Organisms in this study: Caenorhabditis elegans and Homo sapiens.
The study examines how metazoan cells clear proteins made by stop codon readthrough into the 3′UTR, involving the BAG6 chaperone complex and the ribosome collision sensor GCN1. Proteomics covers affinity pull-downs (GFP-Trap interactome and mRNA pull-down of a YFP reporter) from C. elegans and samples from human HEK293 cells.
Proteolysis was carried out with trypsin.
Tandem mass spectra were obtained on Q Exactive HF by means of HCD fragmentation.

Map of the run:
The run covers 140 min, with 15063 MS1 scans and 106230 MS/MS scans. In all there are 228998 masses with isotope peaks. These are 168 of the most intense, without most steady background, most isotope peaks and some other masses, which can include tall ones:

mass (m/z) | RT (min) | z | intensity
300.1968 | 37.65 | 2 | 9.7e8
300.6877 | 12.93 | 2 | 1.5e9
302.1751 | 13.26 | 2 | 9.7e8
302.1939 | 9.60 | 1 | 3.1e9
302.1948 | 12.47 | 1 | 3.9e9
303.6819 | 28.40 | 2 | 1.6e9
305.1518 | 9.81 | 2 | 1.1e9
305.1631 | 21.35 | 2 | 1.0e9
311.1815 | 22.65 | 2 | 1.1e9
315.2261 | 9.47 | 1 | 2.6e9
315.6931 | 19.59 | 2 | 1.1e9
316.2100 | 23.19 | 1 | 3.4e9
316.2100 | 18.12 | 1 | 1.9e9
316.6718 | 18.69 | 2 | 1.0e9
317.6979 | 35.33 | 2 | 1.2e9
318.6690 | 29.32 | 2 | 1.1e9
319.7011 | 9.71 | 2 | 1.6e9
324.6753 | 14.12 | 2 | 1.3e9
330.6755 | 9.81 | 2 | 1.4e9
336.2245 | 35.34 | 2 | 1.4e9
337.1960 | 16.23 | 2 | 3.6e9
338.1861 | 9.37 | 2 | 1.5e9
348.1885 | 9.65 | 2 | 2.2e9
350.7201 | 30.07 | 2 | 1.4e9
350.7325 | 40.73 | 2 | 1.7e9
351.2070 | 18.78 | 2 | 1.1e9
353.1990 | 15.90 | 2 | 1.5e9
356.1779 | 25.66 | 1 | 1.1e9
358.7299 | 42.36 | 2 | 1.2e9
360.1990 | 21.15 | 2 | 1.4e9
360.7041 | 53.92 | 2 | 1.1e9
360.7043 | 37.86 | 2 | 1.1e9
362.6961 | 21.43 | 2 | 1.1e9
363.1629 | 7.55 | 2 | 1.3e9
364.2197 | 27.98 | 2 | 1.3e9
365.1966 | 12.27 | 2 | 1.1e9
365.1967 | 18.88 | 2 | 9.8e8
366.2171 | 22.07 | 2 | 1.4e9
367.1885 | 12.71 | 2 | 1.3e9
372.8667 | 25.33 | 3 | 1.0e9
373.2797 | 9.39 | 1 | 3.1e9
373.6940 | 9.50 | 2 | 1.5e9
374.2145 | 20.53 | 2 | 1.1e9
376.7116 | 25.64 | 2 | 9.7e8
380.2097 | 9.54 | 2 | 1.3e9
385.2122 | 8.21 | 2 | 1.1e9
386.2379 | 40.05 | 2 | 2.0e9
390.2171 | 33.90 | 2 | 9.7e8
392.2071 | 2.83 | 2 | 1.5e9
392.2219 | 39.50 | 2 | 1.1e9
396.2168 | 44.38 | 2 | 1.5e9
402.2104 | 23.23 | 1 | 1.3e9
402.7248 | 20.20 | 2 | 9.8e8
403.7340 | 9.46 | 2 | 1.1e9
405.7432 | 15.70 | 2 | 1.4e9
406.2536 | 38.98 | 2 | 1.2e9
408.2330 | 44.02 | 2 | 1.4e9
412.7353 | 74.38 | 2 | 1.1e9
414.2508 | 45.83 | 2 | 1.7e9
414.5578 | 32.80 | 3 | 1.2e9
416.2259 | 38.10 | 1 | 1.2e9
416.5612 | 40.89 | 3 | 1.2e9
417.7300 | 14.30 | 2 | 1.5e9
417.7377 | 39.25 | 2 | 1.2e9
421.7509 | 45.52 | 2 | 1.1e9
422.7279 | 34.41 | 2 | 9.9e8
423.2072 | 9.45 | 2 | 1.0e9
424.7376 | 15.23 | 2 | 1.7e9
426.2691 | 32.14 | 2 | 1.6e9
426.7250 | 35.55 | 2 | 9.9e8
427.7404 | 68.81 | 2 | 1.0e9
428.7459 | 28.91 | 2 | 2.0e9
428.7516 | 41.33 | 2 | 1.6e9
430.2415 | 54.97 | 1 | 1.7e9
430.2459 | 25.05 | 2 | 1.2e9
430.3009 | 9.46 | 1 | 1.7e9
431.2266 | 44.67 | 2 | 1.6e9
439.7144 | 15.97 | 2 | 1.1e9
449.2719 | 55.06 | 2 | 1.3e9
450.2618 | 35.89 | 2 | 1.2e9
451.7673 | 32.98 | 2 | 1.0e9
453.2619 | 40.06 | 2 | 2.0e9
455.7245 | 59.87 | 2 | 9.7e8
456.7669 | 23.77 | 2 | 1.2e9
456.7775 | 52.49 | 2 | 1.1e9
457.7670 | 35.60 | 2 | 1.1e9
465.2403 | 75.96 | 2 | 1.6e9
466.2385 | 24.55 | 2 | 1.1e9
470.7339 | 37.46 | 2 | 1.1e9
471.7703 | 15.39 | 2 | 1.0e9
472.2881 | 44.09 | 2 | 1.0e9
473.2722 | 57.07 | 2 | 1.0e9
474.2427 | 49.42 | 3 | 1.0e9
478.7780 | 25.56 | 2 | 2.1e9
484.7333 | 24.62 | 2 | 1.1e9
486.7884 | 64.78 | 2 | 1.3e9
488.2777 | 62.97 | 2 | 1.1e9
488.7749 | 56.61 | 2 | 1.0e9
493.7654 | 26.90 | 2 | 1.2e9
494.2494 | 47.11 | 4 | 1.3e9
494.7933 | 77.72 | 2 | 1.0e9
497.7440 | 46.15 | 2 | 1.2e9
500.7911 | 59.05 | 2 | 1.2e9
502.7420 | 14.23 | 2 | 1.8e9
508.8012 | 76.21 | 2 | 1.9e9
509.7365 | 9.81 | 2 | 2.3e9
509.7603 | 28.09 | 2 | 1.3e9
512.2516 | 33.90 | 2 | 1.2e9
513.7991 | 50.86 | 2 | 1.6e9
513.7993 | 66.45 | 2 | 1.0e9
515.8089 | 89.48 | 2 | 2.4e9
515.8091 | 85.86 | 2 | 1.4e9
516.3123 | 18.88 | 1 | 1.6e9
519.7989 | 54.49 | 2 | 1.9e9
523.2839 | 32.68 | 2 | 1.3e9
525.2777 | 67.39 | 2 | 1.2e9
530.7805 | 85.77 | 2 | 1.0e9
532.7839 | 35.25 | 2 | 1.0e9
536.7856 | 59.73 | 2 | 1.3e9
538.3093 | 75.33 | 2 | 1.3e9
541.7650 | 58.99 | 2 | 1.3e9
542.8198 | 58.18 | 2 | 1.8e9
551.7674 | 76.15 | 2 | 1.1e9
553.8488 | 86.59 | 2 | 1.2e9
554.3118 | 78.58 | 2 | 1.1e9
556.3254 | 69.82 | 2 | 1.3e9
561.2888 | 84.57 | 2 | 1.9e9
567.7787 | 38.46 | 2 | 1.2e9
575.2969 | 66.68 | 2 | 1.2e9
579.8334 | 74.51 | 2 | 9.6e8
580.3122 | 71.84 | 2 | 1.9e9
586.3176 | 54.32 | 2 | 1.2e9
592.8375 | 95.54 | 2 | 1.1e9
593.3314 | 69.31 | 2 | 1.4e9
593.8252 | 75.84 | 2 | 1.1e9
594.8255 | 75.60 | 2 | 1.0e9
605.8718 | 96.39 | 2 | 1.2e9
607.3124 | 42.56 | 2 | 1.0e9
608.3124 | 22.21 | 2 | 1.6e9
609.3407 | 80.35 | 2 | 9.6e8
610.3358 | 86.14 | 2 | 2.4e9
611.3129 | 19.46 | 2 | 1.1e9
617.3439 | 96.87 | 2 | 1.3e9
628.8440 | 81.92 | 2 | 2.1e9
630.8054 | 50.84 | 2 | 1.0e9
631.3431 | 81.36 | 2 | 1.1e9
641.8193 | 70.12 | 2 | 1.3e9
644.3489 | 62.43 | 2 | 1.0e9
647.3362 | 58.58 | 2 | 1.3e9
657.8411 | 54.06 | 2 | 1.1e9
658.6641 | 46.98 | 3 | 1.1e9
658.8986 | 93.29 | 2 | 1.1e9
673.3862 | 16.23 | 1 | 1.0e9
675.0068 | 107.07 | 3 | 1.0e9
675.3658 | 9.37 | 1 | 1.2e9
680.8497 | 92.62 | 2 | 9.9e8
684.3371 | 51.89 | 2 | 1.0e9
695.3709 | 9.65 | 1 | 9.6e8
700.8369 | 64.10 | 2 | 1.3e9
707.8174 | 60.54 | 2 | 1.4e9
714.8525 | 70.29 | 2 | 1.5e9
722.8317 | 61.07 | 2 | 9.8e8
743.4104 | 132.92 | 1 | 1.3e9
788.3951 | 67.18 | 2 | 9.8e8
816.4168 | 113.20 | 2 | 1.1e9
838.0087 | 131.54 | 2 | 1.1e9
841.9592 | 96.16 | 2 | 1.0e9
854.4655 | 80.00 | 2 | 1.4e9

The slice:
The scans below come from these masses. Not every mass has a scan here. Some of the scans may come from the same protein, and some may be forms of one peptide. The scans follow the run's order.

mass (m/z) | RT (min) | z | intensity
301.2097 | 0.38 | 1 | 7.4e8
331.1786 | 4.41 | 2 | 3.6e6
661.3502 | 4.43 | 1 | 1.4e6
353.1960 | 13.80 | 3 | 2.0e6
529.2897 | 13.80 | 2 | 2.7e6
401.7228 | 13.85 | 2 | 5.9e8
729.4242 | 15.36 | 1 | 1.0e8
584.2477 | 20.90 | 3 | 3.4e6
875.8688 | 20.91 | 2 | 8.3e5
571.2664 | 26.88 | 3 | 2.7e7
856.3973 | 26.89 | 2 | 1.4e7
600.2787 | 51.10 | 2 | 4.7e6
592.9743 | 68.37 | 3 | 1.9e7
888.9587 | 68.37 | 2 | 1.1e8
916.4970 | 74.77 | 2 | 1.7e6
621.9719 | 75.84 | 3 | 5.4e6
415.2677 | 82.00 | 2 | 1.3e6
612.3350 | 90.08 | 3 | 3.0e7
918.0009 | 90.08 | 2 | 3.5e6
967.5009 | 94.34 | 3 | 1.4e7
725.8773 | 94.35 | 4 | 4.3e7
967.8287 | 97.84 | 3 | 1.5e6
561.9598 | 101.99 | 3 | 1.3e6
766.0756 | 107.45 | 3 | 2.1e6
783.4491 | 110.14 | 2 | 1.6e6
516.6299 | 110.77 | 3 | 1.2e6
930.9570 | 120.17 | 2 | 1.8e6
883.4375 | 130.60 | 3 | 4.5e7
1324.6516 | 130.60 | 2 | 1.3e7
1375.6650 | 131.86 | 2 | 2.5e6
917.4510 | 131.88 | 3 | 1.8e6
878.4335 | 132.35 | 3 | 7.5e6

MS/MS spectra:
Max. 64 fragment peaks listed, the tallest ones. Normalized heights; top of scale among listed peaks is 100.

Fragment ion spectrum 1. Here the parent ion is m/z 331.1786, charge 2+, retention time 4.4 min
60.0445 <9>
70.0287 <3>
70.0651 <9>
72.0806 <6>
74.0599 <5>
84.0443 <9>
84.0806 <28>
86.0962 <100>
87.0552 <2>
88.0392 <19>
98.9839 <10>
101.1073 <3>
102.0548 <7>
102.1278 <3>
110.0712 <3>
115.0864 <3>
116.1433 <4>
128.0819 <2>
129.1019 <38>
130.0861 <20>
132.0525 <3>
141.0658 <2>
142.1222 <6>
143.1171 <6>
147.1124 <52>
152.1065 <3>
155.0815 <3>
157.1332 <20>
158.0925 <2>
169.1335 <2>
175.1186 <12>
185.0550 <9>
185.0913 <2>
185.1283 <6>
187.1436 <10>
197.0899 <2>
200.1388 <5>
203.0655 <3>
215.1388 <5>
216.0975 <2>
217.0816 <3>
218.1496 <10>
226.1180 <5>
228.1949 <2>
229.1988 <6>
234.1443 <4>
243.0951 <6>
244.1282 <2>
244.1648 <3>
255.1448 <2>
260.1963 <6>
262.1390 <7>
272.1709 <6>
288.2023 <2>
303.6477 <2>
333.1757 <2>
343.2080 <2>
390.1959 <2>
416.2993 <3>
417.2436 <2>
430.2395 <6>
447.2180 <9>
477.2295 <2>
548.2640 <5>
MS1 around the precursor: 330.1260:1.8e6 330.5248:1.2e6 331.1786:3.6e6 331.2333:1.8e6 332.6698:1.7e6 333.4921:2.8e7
Assignments: 74.0599 is imm(T) | 84.0806 is imm(K-NH3) | 86.0962 is imm(L/I) | 88.0392 is imm(D) | 101.1073 is imm(K) | 129.1019 is y1-H2O | 130.0861 is y1-NH3 | 147.1124 is y1 | 187.1436 is a2 | 215.1388 is b2 | 216.0975 is int. TGG | 244.1282 is y2-H2O | 244.1648 is a3 | 262.1390 is y2 | 333.1757 is y3 | 390.1959 is y4 | 447.2180 is y5 | 548.2640 is y6
Assignment: LTGGADK
Probability: 95%
Protein: Pre-mRNA-processing factor 19 (PRPF19, Q9UMS4, Homo sapiens) (or a close relative)

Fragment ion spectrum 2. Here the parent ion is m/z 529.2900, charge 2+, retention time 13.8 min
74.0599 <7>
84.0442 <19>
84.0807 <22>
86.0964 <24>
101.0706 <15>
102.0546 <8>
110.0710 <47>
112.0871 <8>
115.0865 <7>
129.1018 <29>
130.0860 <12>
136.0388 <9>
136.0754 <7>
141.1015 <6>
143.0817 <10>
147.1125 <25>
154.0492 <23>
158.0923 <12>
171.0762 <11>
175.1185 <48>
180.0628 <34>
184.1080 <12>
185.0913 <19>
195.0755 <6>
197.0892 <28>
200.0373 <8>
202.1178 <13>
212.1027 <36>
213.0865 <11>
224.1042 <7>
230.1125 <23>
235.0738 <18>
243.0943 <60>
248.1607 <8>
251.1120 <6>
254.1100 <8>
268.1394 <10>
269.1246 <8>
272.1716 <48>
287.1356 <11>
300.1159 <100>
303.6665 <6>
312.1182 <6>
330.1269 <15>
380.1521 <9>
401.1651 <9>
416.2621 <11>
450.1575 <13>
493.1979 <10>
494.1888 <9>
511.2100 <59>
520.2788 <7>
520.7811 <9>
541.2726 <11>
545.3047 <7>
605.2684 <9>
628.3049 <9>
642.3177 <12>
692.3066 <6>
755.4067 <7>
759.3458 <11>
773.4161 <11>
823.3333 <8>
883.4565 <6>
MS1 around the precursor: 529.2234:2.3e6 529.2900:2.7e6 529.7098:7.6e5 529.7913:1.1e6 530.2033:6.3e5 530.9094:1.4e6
Assignments: 84.0442 is imm(E-H2O) | 86.0964 is imm(L/I) | 101.0706 is a1 | 102.0546 is imm(E) | 112.0871 is imm(R-NH3) | 158.0923 is y1-NH3 | 175.1185 is y1 | 268.1394 is b2-NH3 | 416.2621 is y3 | 520.7811 is prec-NH3^2 | 545.3047 is y4 | 642.3177 is b5 | 755.4067 is b6 | 773.4161 is y6 | 883.4565 is b7
Assignment: QRVEELQR
Probability: 98%
Protein: Oxysterol-binding protein-related protein 6 (OSBPL6, Q9BZF3, Homo sapiens)

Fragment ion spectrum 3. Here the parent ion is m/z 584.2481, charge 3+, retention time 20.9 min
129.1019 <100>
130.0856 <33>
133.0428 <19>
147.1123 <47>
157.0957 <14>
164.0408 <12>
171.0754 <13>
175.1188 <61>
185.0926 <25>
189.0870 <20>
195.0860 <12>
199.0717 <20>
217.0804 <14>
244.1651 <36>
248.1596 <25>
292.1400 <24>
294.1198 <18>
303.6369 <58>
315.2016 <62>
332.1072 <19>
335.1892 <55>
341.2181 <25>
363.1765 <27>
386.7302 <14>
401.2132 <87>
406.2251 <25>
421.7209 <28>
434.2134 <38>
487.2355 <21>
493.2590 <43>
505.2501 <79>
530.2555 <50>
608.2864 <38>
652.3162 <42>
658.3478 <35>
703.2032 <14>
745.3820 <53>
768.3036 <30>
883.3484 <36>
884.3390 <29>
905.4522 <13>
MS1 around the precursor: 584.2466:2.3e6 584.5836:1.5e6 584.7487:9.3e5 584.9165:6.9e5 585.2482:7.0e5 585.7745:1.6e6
Assignments: 129.1019 is y1-H2O | 130.0856 is y1-NH3 | 133.0428 is imm(C(cam)) | 147.1123 is y1 | 248.1596 is y2 | 292.1400 is b3 | 332.1072 is int. SED | 335.1892 is y3 | 363.1765 is b4 | 406.2251 is y4 | 434.2134 is b5 | 487.2355 is b6-H2O | 493.2590 is y5 | 505.2501 is b6 | 608.2864 is y6 | 652.3162 is b7 | 883.3484 is y8
Assignment: PGHAAAFSEDC(+57.02)DSASTK
Probability: 99%
Protein: Glycosyltransferase 8 domain-containing protein 1 (GLT8D1, Q68CQ7, Homo sapiens)

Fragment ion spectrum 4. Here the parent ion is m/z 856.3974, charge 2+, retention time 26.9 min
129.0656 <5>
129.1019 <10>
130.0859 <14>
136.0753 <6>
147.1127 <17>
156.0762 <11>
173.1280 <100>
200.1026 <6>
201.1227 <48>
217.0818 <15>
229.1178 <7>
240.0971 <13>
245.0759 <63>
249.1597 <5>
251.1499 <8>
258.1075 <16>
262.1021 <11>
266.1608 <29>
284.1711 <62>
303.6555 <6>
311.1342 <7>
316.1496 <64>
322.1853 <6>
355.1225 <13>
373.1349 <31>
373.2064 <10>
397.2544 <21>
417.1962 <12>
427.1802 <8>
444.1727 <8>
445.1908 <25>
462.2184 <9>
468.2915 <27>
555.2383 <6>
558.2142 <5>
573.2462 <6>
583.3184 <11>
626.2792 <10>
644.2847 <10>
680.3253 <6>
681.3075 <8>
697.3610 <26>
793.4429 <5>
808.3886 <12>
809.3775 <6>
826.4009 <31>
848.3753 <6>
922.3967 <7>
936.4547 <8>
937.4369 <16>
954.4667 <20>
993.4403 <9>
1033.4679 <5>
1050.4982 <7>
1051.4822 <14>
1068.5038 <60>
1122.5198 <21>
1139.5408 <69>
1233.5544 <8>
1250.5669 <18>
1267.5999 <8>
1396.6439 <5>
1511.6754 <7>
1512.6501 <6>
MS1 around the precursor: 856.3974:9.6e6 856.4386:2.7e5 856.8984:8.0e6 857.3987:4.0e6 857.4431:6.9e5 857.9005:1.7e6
Assignments: 129.1019 is y1-H2O | 130.0859 is y1-NH3 | 147.1127 is y1 | 173.1280 is a2 | 200.1026 is int. QA | 201.1227 is b2 | 217.0818 is int. DE-CO | 229.1178 is int. LD | 240.0971 is int. EQ-H2O | 245.0759 is int. DE | 251.1499 is int. LH | 258.1075 is int. EQ | 266.1608 is y2-H2O | 284.1711 is y2 | 316.1496 is b3 | 322.1853 is int. ALH | 355.1225 is int. DEQ-H2O | 373.1349 is int. DEQ | 397.2544 is y3 | 417.1962 is a4 | 427.1802 is b4-H2O | 444.1727 is int. DEQA | 445.1908 is b4 | 468.2915 is y4 | 555.2383 is b5-H2O | 573.2462 is b5 | 583.3184 is y5 | 626.2792 is b6-H2O | 644.2847 is b6 | 697.3610 is y6 | 808.3886 is y7-H2O | 809.3775 is y7-NH3 | 826.4009 is y7 | 936.4547 is y8-H2O | 937.4369 is y8-NH3 | 954.4667 is y8 | 1050.4982 is y9-H2O | 1051.4822 is y9-NH3 | 1068.5038 is y9 | 1122.5198 is y10-NH3 | 1139.5408 is y10 | 1250.5669 is y11-NH3 | 1267.5999 is y11 | 1396.6439 is y12 | 1511.6754 is y13
Assignment: SLDEQANQENDALHK
Probability: 99%
Protein: GTP-binding protein 10 (GTPBP10, A4D1E9, Homo sapiens)

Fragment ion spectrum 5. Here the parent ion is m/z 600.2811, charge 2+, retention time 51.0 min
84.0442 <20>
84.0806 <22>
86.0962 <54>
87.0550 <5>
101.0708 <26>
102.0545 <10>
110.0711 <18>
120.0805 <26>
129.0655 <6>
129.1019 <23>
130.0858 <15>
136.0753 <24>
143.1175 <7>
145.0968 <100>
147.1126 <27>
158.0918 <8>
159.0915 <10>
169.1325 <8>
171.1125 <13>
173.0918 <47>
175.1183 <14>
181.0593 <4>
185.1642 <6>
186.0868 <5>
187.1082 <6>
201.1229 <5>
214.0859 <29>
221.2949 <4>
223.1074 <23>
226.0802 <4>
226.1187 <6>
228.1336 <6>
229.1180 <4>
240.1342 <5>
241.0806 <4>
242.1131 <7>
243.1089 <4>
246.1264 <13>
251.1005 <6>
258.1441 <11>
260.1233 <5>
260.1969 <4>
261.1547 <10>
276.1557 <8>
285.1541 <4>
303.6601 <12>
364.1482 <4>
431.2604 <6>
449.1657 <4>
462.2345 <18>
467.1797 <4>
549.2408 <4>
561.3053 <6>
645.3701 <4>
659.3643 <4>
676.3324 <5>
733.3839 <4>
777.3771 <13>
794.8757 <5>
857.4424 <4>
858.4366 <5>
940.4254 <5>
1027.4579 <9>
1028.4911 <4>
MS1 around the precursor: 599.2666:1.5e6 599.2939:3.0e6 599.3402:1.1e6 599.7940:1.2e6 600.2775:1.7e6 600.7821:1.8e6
Assignments: 84.0442 is imm(E-H2O) | 84.0806 is imm(K-NH3) | 102.0545 is imm(E) | 129.1019 is y1-H2O | 130.0858 is y1-NH3 | 136.0753 is imm(Y) | 145.0968 is a2 | 147.1126 is y1 | 159.0915 is imm(W) | 173.0918 is b2 | 242.1131 is b3-H2O | 258.1441 is y2-H2O | 260.1233 is b3 | 276.1557 is y2 | 462.2345 is y3 | 467.1797 is int. SYTD | 561.3053 is y4 | 676.3324 is y5 | 777.3771 is y6
Assignment: TASYTDVWEK
Probability: 99%
Protein: Glycosyltransferase 8 domain-containing protein 1 (GLT8D1, Q68CQ7, Homo sapiens)

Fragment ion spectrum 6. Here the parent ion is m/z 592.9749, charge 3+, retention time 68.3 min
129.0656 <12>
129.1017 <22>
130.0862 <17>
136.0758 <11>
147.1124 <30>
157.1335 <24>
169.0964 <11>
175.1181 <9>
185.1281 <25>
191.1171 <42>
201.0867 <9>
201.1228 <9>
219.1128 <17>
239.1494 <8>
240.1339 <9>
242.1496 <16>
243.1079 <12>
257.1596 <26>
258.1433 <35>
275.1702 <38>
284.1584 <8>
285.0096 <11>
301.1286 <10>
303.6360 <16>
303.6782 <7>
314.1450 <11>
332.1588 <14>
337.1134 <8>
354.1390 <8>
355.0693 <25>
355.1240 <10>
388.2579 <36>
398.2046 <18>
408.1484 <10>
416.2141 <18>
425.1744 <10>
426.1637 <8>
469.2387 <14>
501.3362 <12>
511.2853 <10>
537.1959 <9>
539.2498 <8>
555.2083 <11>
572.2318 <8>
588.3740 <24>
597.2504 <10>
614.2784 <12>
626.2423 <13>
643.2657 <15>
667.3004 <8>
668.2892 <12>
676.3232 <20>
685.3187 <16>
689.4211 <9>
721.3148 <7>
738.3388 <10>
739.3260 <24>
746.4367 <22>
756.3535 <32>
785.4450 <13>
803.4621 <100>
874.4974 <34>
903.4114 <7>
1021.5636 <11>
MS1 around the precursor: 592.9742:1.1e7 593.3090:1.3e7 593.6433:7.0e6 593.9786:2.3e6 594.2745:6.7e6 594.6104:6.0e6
Assignments: 129.0656 is int. GA | 129.1017 is y1-H2O | 130.0862 is y1-NH3 | 147.1124 is y1 | 157.1335 is a2 | 185.1281 is b2 | 191.1171 is int. AF-CO | 201.0867 is int. AE | 201.1228 is int. SL | 219.1128 is int. AF | 242.1496 is int. IQ | 243.1079 is int. NGA | 257.1596 is y2-H2O | 258.1433 is y2-NH3 | 275.1702 is y2 | 314.1450 is int. NGAA | 388.2579 is y3 | 501.3362 is y4 | 511.2853 is y10^2 | 539.2498 is b5-H2O | 588.3740 is y5 | 597.2504 is b6-NH3 | 614.2784 is b6 | 667.3004 is b7-H2O | 668.2892 is b7-NH3 | 685.3187 is b7 | 689.4211 is y6 | 738.3388 is b8-H2O | 739.3260 is b8-NH3 | 746.4367 is y7 | 756.3535 is b8 | 785.4450 is y8-H2O | 803.4621 is y8 | 874.4974 is y9 | 903.4114 is b9 | 1021.5636 is y10
Assignment: IAEENGAAFAGGTSLIQK
Probability: 99%
Protein: Large ribosomal subunit protein uL1m (MRPL1, Q9BYD6, Homo sapiens)

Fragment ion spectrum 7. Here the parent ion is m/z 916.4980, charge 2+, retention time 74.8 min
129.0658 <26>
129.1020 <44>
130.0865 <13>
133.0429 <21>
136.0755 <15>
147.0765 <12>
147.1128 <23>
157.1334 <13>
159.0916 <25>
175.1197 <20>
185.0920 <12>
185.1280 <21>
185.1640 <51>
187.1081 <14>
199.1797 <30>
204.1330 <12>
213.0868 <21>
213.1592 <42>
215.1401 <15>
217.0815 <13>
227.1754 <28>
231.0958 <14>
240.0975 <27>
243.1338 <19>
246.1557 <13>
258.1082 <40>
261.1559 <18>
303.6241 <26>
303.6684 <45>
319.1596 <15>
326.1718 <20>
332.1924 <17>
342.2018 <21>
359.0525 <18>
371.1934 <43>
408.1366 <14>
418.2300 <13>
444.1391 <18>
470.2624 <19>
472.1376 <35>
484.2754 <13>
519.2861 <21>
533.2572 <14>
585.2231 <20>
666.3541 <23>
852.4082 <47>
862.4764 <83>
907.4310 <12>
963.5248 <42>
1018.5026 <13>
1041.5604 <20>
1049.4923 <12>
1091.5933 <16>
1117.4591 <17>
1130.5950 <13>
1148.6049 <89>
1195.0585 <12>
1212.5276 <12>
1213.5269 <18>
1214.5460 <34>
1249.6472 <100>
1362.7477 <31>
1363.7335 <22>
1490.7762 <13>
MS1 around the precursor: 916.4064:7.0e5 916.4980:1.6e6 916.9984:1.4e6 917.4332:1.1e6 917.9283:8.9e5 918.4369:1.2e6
Assignments: 175.1197 is y1 | 185.1640 is a2 | 213.1592 is b2 | 246.1557 is y2 | 342.2018 is b3 | 371.1934 is int. LEQ | 470.2624 is b4 | 484.2754 is int. LEQL | 519.2861 is y4 | 666.3541 is y5 | 862.4764 is y7 | 963.5248 is y8 | 1091.5933 is y9 | 1130.5950 is y10-H2O | 1148.6049 is y10 | 1249.6472 is y11 | 1362.7477 is y12 | 1490.7762 is y13
Assignment: VLEQLTGQTPVFSK(+58.01)AR
Probability: 75%
Protein: Large ribosomal subunit protein uL5 (RPL11, P62913, Homo sapiens) (or a close relative), if the peptide is right

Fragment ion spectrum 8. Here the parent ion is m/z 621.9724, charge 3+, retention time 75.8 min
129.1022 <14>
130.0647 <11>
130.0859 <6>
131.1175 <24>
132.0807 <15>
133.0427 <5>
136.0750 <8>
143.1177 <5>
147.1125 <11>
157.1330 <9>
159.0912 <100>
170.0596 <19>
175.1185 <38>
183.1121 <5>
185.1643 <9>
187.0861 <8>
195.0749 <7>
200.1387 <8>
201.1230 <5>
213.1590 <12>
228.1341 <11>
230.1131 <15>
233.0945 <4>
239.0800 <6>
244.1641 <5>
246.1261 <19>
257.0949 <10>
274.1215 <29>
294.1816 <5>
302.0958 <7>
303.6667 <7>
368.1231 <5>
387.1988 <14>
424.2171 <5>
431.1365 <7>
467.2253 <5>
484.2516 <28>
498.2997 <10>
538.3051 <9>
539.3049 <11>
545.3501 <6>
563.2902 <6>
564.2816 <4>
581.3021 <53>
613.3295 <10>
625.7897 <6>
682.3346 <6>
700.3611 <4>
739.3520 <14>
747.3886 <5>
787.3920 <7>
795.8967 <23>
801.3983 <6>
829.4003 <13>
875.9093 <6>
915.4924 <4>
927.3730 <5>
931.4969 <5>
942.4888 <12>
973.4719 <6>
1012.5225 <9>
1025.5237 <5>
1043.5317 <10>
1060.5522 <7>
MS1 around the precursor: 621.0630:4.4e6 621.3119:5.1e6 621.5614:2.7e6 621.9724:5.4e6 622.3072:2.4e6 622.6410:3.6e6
Assignments: no assignments
Assignment: no peptide assigned

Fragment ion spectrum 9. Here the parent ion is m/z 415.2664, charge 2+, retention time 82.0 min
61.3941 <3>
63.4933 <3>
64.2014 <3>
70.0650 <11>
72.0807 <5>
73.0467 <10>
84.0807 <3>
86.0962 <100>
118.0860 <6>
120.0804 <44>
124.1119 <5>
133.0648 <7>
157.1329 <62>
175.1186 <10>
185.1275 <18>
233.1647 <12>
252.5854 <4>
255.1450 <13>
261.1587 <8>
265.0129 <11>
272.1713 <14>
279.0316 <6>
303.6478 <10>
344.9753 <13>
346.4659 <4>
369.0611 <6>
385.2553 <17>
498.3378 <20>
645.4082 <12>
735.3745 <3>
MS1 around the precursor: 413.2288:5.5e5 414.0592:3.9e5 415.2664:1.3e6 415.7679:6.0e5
Assignments: 70.0650 is imm(P) | 86.0962 is imm(L/I) | 120.0804 is imm(F) | 157.1329 is a2 | 175.1186 is y1 | 185.1275 is b2 | 233.1647 is int. LF-CO | 255.1450 is y2-NH3 | 261.1587 is int. LF | 272.1713 is y2 | 385.2553 is y3 | 498.3378 is y4 | 645.4082 is y5
Assignment: ALFLIPR
Probability: 85%
Other contenders: ALLFIPR 10%
Another sequence also explains some of the peaks.
Protein: Mitogen-activated protein kinase kinase kinase kinase 4 (MAP4K4, O95819, Homo sapiens) (or a close relative)

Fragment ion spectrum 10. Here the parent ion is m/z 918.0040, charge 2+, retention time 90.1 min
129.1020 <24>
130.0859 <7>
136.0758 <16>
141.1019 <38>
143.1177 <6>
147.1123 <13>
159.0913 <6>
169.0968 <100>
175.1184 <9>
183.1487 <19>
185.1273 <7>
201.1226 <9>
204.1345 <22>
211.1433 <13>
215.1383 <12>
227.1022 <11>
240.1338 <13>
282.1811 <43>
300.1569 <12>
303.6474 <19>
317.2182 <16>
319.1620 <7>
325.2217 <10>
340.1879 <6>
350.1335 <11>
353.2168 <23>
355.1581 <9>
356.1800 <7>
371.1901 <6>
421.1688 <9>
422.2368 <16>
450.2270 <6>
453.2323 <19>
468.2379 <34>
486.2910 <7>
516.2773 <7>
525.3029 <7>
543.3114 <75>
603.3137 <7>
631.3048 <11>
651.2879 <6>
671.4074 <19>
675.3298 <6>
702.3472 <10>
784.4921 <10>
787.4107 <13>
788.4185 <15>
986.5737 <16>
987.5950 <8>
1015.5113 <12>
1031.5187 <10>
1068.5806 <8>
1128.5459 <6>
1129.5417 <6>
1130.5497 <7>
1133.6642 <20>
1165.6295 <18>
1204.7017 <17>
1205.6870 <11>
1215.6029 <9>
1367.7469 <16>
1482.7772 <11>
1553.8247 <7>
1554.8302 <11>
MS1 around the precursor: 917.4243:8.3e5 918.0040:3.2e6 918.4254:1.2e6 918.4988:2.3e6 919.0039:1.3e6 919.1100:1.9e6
Assignments: 129.1020 is y1-H2O | 130.0859 is y1-NH3 | 136.0758 is imm(Y) | 141.1019 is a2 | 147.1123 is y1 | 169.0968 is b2 | 185.1273 is int. AI | 204.1345 is y2 | 215.1383 is int. TL | 227.1022 is int. PE | 282.1811 is b3 | 300.1569 is int. IAD | 317.2182 is y3 | 325.2217 is a4 | 340.1879 is int. PEL | 350.1335 is int. ADY | 353.2168 is b4 | 371.1901 is int. AIAD | 421.1688 is int. ADYA | 450.2270 is b5-H2O | 468.2379 is b5 | 525.3029 is y5-H2O | 543.3114 is y5 | 603.3137 is a6 | 631.3048 is b6 | 671.4074 is y6 | 702.3472 is b7 | 784.4921 is y7 | 986.5737 is y9 | 1133.6642 is y10 | 1204.7017 is y11 | 1367.7469 is y12 | 1482.7772 is y13 | 1553.8247 is y14 | 1554.8302 is y14 isotope
Assignment: PAIADYAFTTLKPELGK
Probability: 99%
Protein: GTP-binding protein 10 (GTPBP10, A4D1E9, Homo sapiens)

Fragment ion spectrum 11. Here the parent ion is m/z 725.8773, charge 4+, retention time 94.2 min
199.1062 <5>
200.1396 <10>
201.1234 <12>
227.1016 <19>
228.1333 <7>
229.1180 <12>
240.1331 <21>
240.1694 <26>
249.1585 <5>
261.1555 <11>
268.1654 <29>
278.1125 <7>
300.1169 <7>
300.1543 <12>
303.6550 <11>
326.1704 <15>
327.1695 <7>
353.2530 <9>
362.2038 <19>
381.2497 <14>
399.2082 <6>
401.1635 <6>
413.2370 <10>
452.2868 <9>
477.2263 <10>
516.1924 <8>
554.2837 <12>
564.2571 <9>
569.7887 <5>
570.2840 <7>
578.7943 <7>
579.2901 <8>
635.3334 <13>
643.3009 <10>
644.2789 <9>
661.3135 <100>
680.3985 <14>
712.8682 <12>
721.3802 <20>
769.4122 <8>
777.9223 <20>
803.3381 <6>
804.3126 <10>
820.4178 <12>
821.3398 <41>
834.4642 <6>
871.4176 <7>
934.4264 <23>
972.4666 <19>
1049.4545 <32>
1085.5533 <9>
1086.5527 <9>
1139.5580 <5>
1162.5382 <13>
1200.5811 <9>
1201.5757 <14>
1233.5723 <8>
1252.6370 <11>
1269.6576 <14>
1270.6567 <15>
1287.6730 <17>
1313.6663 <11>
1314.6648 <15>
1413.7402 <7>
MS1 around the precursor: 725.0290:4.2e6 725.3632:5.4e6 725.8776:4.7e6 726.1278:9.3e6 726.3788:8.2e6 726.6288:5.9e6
Assignments: 200.1396 is a2 | 201.1234 is int. SI | 228.1333 is b2 | 229.1180 is int. LD | 261.1555 is y2 | 268.1654 is int. IPG | 300.1169 is int. PSD | 300.1543 is int. ALD | 362.2038 is y3 | 381.2497 is int. IPGI | 401.1635 is int. PSDT | 413.2370 is int. LALD | 452.2868 is int. PGILA | 477.2263 is y4 | 564.2571 is y5 | 578.7943 is b12-H2O^2 | 579.2901 is b12-NH3^2 | 635.3334 is b13-H2O^2 | 643.3009 is y6-H2O | 644.2789 is y6-NH3 | 661.3135 is y6 | 712.8682 is b15-NH3^2 | 721.3802 is b15^2 | 769.4122 is b16-NH3^2 | 777.9223 is b16^2 | 803.3381 is y7-H2O | 804.3126 is y7-NH3 | 821.3398 is y7 | 834.4642 is b17^2 | 934.4264 is y8 | 1049.4545 is y9 | 1162.5382 is y10 | 1233.5723 is y11 | 1269.6576 is b13-H2O | 1270.6567 is b13-NH3 | 1287.6730 is b13
Assignment: QVASHVGLHSASIPGILALDLC(+57.02)PSDTNK
Probability: 99%
Protein: Pre-mRNA-processing factor 19 (PRPF19, Q9UMS4, Homo sapiens)

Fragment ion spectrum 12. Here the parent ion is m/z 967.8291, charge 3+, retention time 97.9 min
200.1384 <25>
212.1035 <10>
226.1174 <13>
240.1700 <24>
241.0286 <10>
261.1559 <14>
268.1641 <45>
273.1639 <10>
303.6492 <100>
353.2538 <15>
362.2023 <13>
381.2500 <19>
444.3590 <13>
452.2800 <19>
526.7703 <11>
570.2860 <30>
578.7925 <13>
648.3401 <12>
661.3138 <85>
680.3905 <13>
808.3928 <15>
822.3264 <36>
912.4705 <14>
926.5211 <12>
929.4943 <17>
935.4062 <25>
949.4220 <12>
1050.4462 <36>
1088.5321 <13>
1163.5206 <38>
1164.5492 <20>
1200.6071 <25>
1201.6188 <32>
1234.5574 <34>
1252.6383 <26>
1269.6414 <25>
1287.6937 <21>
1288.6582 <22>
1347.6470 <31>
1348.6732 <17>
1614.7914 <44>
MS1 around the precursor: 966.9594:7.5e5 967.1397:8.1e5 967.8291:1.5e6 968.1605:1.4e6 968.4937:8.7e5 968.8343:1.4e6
Assignments: no assignments
Assignment: none found

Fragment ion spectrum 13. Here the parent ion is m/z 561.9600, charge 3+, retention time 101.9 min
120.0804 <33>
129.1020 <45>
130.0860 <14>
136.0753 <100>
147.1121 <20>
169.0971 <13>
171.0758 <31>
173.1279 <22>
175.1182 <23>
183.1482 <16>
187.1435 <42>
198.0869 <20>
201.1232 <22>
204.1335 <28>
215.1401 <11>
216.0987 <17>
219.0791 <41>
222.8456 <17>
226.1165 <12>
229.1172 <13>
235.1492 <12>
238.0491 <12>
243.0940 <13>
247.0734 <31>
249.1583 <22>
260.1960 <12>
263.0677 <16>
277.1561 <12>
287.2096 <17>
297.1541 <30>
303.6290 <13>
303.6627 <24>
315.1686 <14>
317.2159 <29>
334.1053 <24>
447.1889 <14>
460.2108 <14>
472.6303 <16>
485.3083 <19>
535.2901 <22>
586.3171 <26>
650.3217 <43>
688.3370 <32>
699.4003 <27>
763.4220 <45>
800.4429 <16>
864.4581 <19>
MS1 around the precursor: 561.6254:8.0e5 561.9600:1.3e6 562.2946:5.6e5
Assignments: 129.1020 is y1-H2O | 130.0860 is y1-NH3 | 136.0753 is imm(Y) | 147.1121 is y1 | 198.0869 is b2-H2O | 204.1335 is y2 | 216.0987 is b2 | 297.1541 is b3-H2O | 315.1686 is b3 | 317.2159 is y3 | 334.1053 is int. DM(+15.99)A | 447.1889 is int. LDM(+15.99)A | 460.2108 is b4-H2O | 535.2901 is y5 | 586.3171 is y6-CH4SO | 650.3217 is y6 | 688.3370 is b6-H2O | 699.4003 is y7-CH4SO | 864.4581 is y8
Assignment: QSVYLDLTLDM(+15.99)ALGK at M+1
Probability: 99%
Protein: Large ribosomal subunit protein uL1m (MRPL1, Q9BYD6, Homo sapiens)

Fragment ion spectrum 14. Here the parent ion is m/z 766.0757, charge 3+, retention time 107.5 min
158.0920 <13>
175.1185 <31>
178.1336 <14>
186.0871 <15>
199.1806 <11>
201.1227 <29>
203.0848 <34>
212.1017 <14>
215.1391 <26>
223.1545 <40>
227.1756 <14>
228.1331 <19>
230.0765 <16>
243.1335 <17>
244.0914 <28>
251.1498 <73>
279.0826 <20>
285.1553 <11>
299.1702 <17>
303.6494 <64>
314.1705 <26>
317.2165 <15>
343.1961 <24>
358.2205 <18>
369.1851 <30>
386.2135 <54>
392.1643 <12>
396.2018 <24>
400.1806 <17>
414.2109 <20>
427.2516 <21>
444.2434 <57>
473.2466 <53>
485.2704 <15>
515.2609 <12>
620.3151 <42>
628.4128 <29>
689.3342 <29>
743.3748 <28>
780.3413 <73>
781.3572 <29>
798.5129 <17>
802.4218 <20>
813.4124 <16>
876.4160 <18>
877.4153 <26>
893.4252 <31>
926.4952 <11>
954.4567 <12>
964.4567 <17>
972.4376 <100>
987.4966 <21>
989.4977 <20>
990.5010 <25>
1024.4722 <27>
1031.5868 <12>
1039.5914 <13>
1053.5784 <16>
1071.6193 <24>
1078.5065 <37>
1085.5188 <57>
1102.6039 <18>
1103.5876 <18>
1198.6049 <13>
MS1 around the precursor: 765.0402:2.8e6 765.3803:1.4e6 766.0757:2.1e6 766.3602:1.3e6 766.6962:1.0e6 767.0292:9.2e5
Assignments: 158.0920 is y1-NH3 | 175.1185 is y1 | 314.1705 is b3 | 427.2516 is b4 | 620.3151 is y10^2 | 813.4124 is y14^2 | 989.4977 is y8 | 990.5010 is y8 isotope | 1103.5876 is y19-H2O^2
Assignment: AIEIRSVETGHLDGVFMHKR at M+1
Probability: 50%
Protein: Mitogen-activated protein kinase kinase kinase kinase 4 (MAP4K4, O95819, Homo sapiens) (or a close relative), if the peptide is right

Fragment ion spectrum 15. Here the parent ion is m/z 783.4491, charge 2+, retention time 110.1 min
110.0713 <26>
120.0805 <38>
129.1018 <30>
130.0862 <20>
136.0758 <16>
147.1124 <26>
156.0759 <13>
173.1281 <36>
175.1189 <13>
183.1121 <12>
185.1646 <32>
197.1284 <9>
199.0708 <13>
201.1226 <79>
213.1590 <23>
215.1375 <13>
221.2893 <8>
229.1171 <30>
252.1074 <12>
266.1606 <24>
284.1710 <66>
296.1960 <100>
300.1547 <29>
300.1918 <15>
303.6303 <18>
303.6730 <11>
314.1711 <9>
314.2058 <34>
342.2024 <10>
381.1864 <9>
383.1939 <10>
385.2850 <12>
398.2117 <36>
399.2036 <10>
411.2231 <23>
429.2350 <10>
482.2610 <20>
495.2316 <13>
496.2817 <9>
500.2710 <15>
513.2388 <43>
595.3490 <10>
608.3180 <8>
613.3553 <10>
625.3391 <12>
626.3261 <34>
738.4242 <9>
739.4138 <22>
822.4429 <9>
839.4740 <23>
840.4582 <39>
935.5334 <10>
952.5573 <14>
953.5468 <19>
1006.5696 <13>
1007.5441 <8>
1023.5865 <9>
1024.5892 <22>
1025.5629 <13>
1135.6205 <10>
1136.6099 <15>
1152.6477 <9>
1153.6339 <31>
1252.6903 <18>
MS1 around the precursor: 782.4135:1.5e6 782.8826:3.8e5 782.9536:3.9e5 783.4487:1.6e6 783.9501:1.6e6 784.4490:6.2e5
Assignments: 110.0713 is imm(H) | 129.1018 is y1-H2O | 130.0862 is y1-NH3 | 147.1124 is y1 | 173.1281 is a2 | 183.1121 is b2-H2O | 185.1646 is int. IV-CO | 197.1284 is int. LT-H2O | 201.1226 is b2 | 213.1590 is int. IV | 215.1375 is int. LT | 229.1171 is int. VE | 252.1074 is int. NH | 266.1606 is y2-H2O | 284.1710 is y2 | 296.1960 is b3-H2O | 300.1547 is int. VEA | 300.1918 is int. SIV | 314.1711 is int. EAL | 314.2058 is b3 | 342.2024 is int. IVE | 381.1864 is y3-NH3 | 398.2117 is y3 | 429.2350 is int. SIVE | 495.2316 is y4-H2O | 513.2388 is y4 | 595.3490 is b6-H2O | 613.3553 is b6 | 626.3261 is y5 | 739.4138 is y6 | 822.4429 is y7-H2O | 840.4582 is y7 | 935.5334 is y8-H2O | 953.5468 is y8 | 1006.5696 is y9-H2O | 1007.5441 is y9-NH3 | 1024.5892 is y9 | 1135.6205 is y10-H2O | 1136.6099 is y10-NH3 | 1153.6339 is y10 | 1252.6903 is y11
Assignment: ISIVEALTLLN(+0.98)NHK
Probability: 50%
Other contenders: ISIVEALTLLNN(+0.98)HK 50%
The site of the modification is ambiguous.
Protein: NADH dehydrogenase [ubiquinone] 1 alpha subcomplex assembly factor 4 (NDUFAF4, Q9P032, Homo sapiens)

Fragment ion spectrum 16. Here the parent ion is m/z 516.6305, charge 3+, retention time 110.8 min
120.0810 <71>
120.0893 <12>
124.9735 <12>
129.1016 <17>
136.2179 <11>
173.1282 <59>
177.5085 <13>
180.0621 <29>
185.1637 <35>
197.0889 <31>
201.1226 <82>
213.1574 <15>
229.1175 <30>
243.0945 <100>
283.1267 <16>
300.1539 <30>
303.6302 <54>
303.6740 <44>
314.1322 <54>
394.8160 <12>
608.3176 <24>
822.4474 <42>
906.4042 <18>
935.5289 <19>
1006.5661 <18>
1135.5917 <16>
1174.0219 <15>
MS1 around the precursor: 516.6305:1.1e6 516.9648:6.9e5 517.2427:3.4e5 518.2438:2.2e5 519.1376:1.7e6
Assignments: 129.1016 is y1-H2O | 173.1282 is a2 | 201.1226 is b2 | 300.1539 is int. VEA | 608.3176 is y5 | 822.4474 is y7 | 935.5289 is y8 | 1006.5661 is y9
Assignment: ISIVEALTLLN(-17.03)NHK
Probability: 20%
Other contenders: ISIVEALTLLNN(-17.03)HK 20%
The site of the modification is ambiguous.
Protein: NADH dehydrogenase [ubiquinone] 1 alpha subcomplex assembly factor 4 (NDUFAF4, Q9P032, Homo sapiens), if the peptide is right

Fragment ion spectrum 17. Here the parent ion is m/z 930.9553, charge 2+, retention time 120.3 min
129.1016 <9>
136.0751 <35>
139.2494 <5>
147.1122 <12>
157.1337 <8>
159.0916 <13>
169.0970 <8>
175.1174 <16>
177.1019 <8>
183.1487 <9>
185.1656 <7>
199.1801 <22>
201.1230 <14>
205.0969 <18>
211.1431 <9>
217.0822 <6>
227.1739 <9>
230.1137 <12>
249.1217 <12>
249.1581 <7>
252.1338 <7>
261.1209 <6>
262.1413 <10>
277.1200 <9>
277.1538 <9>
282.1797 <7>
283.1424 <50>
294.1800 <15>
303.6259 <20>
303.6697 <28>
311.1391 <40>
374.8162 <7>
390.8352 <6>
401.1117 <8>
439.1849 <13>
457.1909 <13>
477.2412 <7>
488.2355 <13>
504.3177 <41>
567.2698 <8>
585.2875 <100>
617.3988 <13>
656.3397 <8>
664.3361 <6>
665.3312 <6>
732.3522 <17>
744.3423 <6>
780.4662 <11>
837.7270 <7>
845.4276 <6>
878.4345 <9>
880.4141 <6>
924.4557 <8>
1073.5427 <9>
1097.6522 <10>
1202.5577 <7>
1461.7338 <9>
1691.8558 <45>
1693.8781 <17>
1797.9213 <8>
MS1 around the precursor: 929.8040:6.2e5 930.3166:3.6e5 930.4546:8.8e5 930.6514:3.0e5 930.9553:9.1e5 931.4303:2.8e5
Assignments: 129.1016 is y1-H2O | 136.0751 is imm(Y) | 147.1122 is y1 | 262.1413 is y2 | 283.1424 is a2 | 311.1391 is b2 | 439.1849 is int. PPED | 488.2355 is y4 | 567.2698 is y5-H2O | 585.2875 is y5 | 732.3522 is y6 | 845.4276 is y7 | 1073.5427 is y9
Assignment: YFVTFEVEIFPPEDK at M+1
Probability: 99%
Protein: NADH dehydrogenase [ubiquinone] 1 alpha subcomplex assembly factor 4 (NDUFAF4, Q9P032, Homo sapiens)

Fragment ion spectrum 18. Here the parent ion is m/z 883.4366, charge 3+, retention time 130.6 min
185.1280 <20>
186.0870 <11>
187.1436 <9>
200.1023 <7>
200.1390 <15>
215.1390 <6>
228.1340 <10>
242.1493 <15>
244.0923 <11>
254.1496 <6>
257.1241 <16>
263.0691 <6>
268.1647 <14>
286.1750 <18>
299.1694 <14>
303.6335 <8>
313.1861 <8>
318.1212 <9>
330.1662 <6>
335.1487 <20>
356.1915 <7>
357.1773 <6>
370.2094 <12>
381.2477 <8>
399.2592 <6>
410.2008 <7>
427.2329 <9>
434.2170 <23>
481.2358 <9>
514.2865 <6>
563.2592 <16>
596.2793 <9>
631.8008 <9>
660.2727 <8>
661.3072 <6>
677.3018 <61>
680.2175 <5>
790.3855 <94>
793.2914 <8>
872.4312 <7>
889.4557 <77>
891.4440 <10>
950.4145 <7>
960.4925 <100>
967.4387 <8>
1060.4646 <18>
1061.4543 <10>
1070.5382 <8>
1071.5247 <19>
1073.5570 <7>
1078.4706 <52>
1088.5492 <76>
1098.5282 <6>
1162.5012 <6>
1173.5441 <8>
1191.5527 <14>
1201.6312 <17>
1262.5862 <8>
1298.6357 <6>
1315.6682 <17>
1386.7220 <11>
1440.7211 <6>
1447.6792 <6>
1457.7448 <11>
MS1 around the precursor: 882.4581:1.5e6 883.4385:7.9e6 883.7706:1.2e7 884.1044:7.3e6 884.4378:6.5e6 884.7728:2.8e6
Assignments: 185.1280 is b2 | 186.0870 is int. AN | 187.1436 is int. TL-CO | 200.1023 is int. QA | 200.1390 is int. NL-CO | 215.1390 is int. TL | 228.1340 is int. NL | 242.1493 is int. QI | 244.0923 is int. DQ | 257.1241 is int. AAN | 263.0691 is int. DM(+15.99) | 268.1647 is b3-H2O | 286.1750 is b3 | 299.1694 is int. ANL | 313.1861 is int. QIA | 318.1212 is y2-NH3 | 330.1662 is int. TLD | 335.1487 is y2 | 356.1915 is int. NLQ | 357.1773 is int. DQI | 370.2094 is int. IAAN | 381.2477 is b4-H2O | 399.2592 is b4 | 434.2170 is y3 | 514.2865 is b5 | 563.2592 is y4 | 660.2727 is y5-NH3 | 677.3018 is y5 | 790.3855 is y6 | 872.4312 is y7-NH3 | 889.4557 is y7 | 950.4145 is b9 | 960.4925 is y8 | 1060.4646 is b10-H2O | 1070.5382 is y9-H2O | 1071.5247 is y9-NH3 | 1078.4706 is b10 | 1088.5492 is y9 | 1173.5441 is b11-H2O | 1191.5527 is b11 | 1201.6312 is y10 | 1262.5862 is b12 | 1315.6682 is y11 | 1386.7220 is y12 | 1440.7211 is y13-NH3 | 1447.6792 is b14 | 1457.7448 is y13
Assignment: IATLDM(+15.99)SSDQIAANLQAVINEVC(+57.02)R
Probability: 99%
Protein: Large ribosomal subunit protein uL1m (MRPL1, Q9BYD6, Homo sapiens)

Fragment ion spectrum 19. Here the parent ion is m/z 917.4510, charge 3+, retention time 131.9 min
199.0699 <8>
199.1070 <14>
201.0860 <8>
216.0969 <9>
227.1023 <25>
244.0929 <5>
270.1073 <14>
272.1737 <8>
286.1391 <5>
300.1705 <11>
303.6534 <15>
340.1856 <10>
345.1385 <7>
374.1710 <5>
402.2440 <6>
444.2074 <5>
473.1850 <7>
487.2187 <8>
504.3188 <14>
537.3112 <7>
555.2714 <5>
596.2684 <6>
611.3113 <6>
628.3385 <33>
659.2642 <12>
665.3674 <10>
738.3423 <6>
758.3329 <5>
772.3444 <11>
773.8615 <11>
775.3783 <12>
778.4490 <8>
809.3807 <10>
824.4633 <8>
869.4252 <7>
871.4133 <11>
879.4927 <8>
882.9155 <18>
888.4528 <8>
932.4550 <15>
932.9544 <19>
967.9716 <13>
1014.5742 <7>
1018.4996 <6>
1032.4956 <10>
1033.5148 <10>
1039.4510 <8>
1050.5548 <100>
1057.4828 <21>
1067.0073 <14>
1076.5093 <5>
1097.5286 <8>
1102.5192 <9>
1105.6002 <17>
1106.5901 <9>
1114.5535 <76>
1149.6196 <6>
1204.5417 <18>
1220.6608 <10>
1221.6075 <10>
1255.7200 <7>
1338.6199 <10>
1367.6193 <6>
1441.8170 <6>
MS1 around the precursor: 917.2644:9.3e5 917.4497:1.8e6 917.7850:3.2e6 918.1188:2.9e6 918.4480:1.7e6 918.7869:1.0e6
Assignments: 272.1737 is a2 | 286.1391 is int. VAD | 300.1705 is b2 | 340.1856 is int. PEI | 402.2440 is y3 | 473.1850 is int. DDEI | 487.2187 is int. PEIM(+15.99) | 611.3113 is y5-NH3 | 628.3385 is y5 | 659.2642 is b5 | 772.3444 is b6 | 775.3783 is y6 | 824.4633 is y7-CH4SO | 871.4133 is b7 | 888.4528 is y7 | 1050.5548 is y9-CH4SO | 1057.4828 is b9 | 1097.5286 is y9-NH3 | 1114.5535 is y9 | 1149.6196 is y10-CH4SO | 1204.5417 is b10 | 1220.6608 is y11-CH4SO | 1367.6193 is b11
Assignment: IWDDEIVADFYVAVPEIM(+15.99)PELNR
Probability: 99%
Protein: Large ribosomal subunit protein uL1m (MRPL1, Q9BYD6, Homo sapiens)

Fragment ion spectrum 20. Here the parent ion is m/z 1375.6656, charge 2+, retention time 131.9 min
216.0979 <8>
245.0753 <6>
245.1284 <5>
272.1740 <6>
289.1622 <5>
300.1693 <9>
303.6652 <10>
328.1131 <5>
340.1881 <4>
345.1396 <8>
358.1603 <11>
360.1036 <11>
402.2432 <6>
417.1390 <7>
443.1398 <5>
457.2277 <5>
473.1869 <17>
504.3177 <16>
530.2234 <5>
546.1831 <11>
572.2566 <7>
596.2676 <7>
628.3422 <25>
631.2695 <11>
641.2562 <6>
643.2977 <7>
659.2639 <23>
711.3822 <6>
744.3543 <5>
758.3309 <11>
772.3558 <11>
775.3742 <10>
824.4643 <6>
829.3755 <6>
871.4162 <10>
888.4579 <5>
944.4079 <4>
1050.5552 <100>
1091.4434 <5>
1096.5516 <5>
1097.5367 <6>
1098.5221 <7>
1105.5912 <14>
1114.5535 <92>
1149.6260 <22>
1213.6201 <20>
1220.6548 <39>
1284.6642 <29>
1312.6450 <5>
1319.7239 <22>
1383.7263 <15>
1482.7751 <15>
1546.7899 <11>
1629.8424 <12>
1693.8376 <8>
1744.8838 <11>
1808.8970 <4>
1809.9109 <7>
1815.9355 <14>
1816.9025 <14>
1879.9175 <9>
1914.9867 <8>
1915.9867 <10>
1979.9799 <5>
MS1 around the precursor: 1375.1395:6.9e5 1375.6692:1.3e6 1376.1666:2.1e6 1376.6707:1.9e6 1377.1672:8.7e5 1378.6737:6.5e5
The same neutral mass as scan 19, at another charge and at about the same time. Recurring here: that scan's b5, b6, b7, y3, y5, y6, y7 and y9.
Assignments: 272.1740 is a2 | 289.1622 is y2 | 300.1693 is b2 | 340.1881 is int. PEI | 358.1603 is int. DEI | 360.1036 is int. DDE | 402.2432 is y3 | 417.1390 is int. WDD | 457.2277 is int. DEIV | 473.1869 is int. DDEI | 530.2234 is b4 | 546.1831 is int. WDDE | 628.3422 is y5 | 631.2695 is a5 | 641.2562 is b5-H2O | 659.2639 is b5 | 744.3543 is a6 | 772.3558 is b6 | 775.3742 is y6 | 824.4643 is y7-CH4SO | 871.4162 is b7 | 888.4579 is y7 | 1050.5552 is y9-CH4SO | 1096.5516 is y9-H2O | 1097.5367 is y9-NH3 | 1114.5535 is y9 | 1149.6260 is y10-CH4SO | 1213.6201 is y10 | 1220.6548 is y11-CH4SO | 1284.6642 is y11 | 1319.7239 is y12-CH4SO | 1383.7263 is y12 | 1546.7899 is y13 | 1744.8838 is y15-CH4SO | 1808.8970 is y15 | 1809.9109 is y15 isotope | 1879.9175 is y16 | 1914.9867 is y17-CH4SO | 1915.9867 is y17-CH4SO isotope
Assignment: IWDDEIVADFYVAVPEIM(+15.99)PELNR
Probability: 99%
Protein: Large ribosomal subunit protein uL1m (MRPL1, Q9BYD6, Homo sapiens)

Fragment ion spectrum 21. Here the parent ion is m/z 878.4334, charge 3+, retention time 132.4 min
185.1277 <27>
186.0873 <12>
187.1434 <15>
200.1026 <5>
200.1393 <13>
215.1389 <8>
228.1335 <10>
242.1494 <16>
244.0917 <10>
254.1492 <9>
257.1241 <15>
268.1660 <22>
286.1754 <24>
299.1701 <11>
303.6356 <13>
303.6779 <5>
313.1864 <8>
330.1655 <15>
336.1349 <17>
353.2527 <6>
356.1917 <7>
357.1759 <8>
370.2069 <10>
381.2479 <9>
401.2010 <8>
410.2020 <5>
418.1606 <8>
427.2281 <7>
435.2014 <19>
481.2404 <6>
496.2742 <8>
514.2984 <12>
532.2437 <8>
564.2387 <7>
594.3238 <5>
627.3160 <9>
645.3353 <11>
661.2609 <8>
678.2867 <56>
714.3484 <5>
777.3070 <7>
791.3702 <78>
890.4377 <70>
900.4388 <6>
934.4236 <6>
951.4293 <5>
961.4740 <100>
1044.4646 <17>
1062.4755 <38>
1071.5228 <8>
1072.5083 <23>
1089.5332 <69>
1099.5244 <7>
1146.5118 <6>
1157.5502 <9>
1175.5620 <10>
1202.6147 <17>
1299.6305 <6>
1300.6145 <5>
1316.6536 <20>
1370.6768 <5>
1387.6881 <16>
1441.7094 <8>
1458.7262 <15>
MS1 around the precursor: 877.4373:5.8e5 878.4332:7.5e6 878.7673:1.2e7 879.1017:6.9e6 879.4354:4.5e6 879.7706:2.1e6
Assignments: 185.1277 is b2 | 186.0873 is int. AN | 187.1434 is int. TL-CO | 200.1026 is int. QA | 200.1393 is int. NL-CO | 215.1389 is int. TL | 228.1335 is int. NL | 242.1494 is int. QI | 244.0917 is int. DQ | 257.1241 is int. AAN | 268.1660 is b3-H2O | 286.1754 is b3 | 299.1701 is int. ANL | 313.1864 is int. QIA | 330.1655 is int. TLD | 356.1917 is int. NLQ | 357.1759 is int. DQI | 370.2069 is int. IAAN | 381.2479 is b4-H2O | 401.2010 is int. ATLD | 427.2281 is int. ANLQ | 481.2404 is y8^2 | 496.2742 is b5-H2O | 627.3160 is b6-H2O | 661.2609 is y5-NH3 | 678.2867 is y5 | 714.3484 is b7-H2O | 791.3702 is y6 | 890.4377 is y7 | 934.4236 is b9 | 961.4740 is y8 | 1044.4646 is b10-H2O | 1062.4755 is b10 | 1071.5228 is y9-H2O | 1072.5083 is y9-NH3 | 1089.5332 is y9 | 1157.5502 is b11-H2O | 1175.5620 is b11 | 1202.6147 is y10 | 1299.6305 is b13-H2O | 1300.6145 is b13-NH3 | 1316.6536 is y11 | 1370.6768 is y12-NH3 | 1387.6881 is y12 | 1441.7094 is y13-NH3 | 1458.7262 is y13
Assignment: IATLDMSSDQIAANLQAVIN(+0.98)EVC(+57.02)R
Probability: 50%
Protein: Large ribosomal subunit protein uL1m (MRPL1, Q9BYD6, Homo sapiens), if the peptide is right

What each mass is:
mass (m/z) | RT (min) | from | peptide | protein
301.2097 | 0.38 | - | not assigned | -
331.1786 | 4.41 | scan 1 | LTGGADK | PRPF19 (or a close relative)
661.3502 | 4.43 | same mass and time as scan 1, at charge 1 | LTGGADK | PRPF19 (or a close relative)
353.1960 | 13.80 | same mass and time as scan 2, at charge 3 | QRVEELQR | OSBPL6
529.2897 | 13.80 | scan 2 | QRVEELQR | OSBPL6
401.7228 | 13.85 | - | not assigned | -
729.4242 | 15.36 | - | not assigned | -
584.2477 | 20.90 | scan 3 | PGHAAAFSEDC(+57.02)DSASTK | GLT8D1
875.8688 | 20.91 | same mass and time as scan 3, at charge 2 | PGHAAAFSEDC(+57.02)DSASTK | GLT8D1
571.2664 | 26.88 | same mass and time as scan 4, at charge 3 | SLDEQANQENDALHK | GTPBP10
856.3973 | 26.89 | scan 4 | SLDEQANQENDALHK | GTPBP10
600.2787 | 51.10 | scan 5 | TASYTDVWEK | GLT8D1
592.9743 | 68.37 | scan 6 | IAEENGAAFAGGTSLIQK | MRPL1
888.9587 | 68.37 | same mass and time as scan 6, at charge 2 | IAEENGAAFAGGTSLIQK | MRPL1
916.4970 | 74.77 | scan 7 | VLEQLTGQTPVFSK(+58.01)AR (uncertain) | RPL11 (or a close relative), if the peptide is right
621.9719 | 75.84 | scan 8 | not assigned | -
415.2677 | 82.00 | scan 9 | ALFLIPR | MAP4K4 (or a close relative)
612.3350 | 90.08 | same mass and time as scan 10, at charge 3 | PAIADYAFTTLKPELGK | GTPBP10
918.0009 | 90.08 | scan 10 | PAIADYAFTTLKPELGK | GTPBP10
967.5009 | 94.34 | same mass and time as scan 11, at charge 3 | QVASHVGLHSASIPGILALDLC(+57.02)PSDTNK | PRPF19
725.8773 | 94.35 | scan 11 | QVASHVGLHSASIPGILALDLC(+57.02)PSDTNK | PRPF19
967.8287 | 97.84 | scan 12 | not assigned | -
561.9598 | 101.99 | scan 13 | QSVYLDLTLDM(+15.99)ALGK at M+1 | MRPL1
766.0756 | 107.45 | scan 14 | AIEIRSVETGHLDGVFMHKR at M+1 (only a guess) | MAP4K4 (or a close relative), if the peptide is right
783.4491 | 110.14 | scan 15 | ISIVEALTLLN(+0.98)NHK (site uncertain) | NDUFAF4
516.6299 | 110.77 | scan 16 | ISIVEALTLLN(-17.03)NHK (only a guess) | NDUFAF4, if the peptide is right
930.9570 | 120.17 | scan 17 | YFVTFEVEIFPPEDK at M+1 | NDUFAF4
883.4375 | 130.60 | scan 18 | IATLDM(+15.99)SSDQIAANLQAVINEVC(+57.02)R | MRPL1
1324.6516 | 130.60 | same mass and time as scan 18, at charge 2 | IATLDM(+15.99)SSDQIAANLQAVINEVC(+57.02)R | MRPL1
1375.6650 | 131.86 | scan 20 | IWDDEIVADFYVAVPEIM(+15.99)PELNR | MRPL1
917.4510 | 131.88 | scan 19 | IWDDEIVADFYVAVPEIM(+15.99)PELNR | MRPL1
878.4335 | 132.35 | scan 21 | IATLDMSSDQIAANLQAVIN(+0.98)EVC(+57.02)R (only a guess) | MRPL1, if the peptide is right

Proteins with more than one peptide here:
- Scans 1 and 11: 2 peptides of Pre-mRNA-processing factor 19 (PRPF19, Q9UMS4, Homo sapiens). These scans cover residues 209-236 and 238-244 of its 504 residues. 1 of the peptides could also come from a close relative.
- Scans 3 and 5: 2 peptides of Glycosyltransferase 8 domain-containing protein 1 (GLT8D1, Q68CQ7, Homo sapiens). These scans cover residues 190-206 and 339-348 of its 371 residues.
- Scans 4 and 10: 2 peptides of GTP-binding protein 10 (GTPBP10, A4D1E9, Homo sapiens). These scans cover residues 173-189 and 342-356 of its 387 residues.
- Scans 6, 13, 18, 19 and 20: 4 peptides of Large ribosomal subunit protein uL1m (MRPL1, Q9BYD6, Homo sapiens). These scans cover residues 119-133, 169-209 and 257-280 of its 325 residues. Scan 21 may belong here too.
- Scans 15 and 17: 2 peptides of NADH dehydrogenase [ubiquinone] 1 alpha subcomplex assembly factor 4 (NDUFAF4, Q9P032, Homo sapiens). These scans cover residues 114-127 and 155-169 of its 175 residues. Scan 16 may belong here too.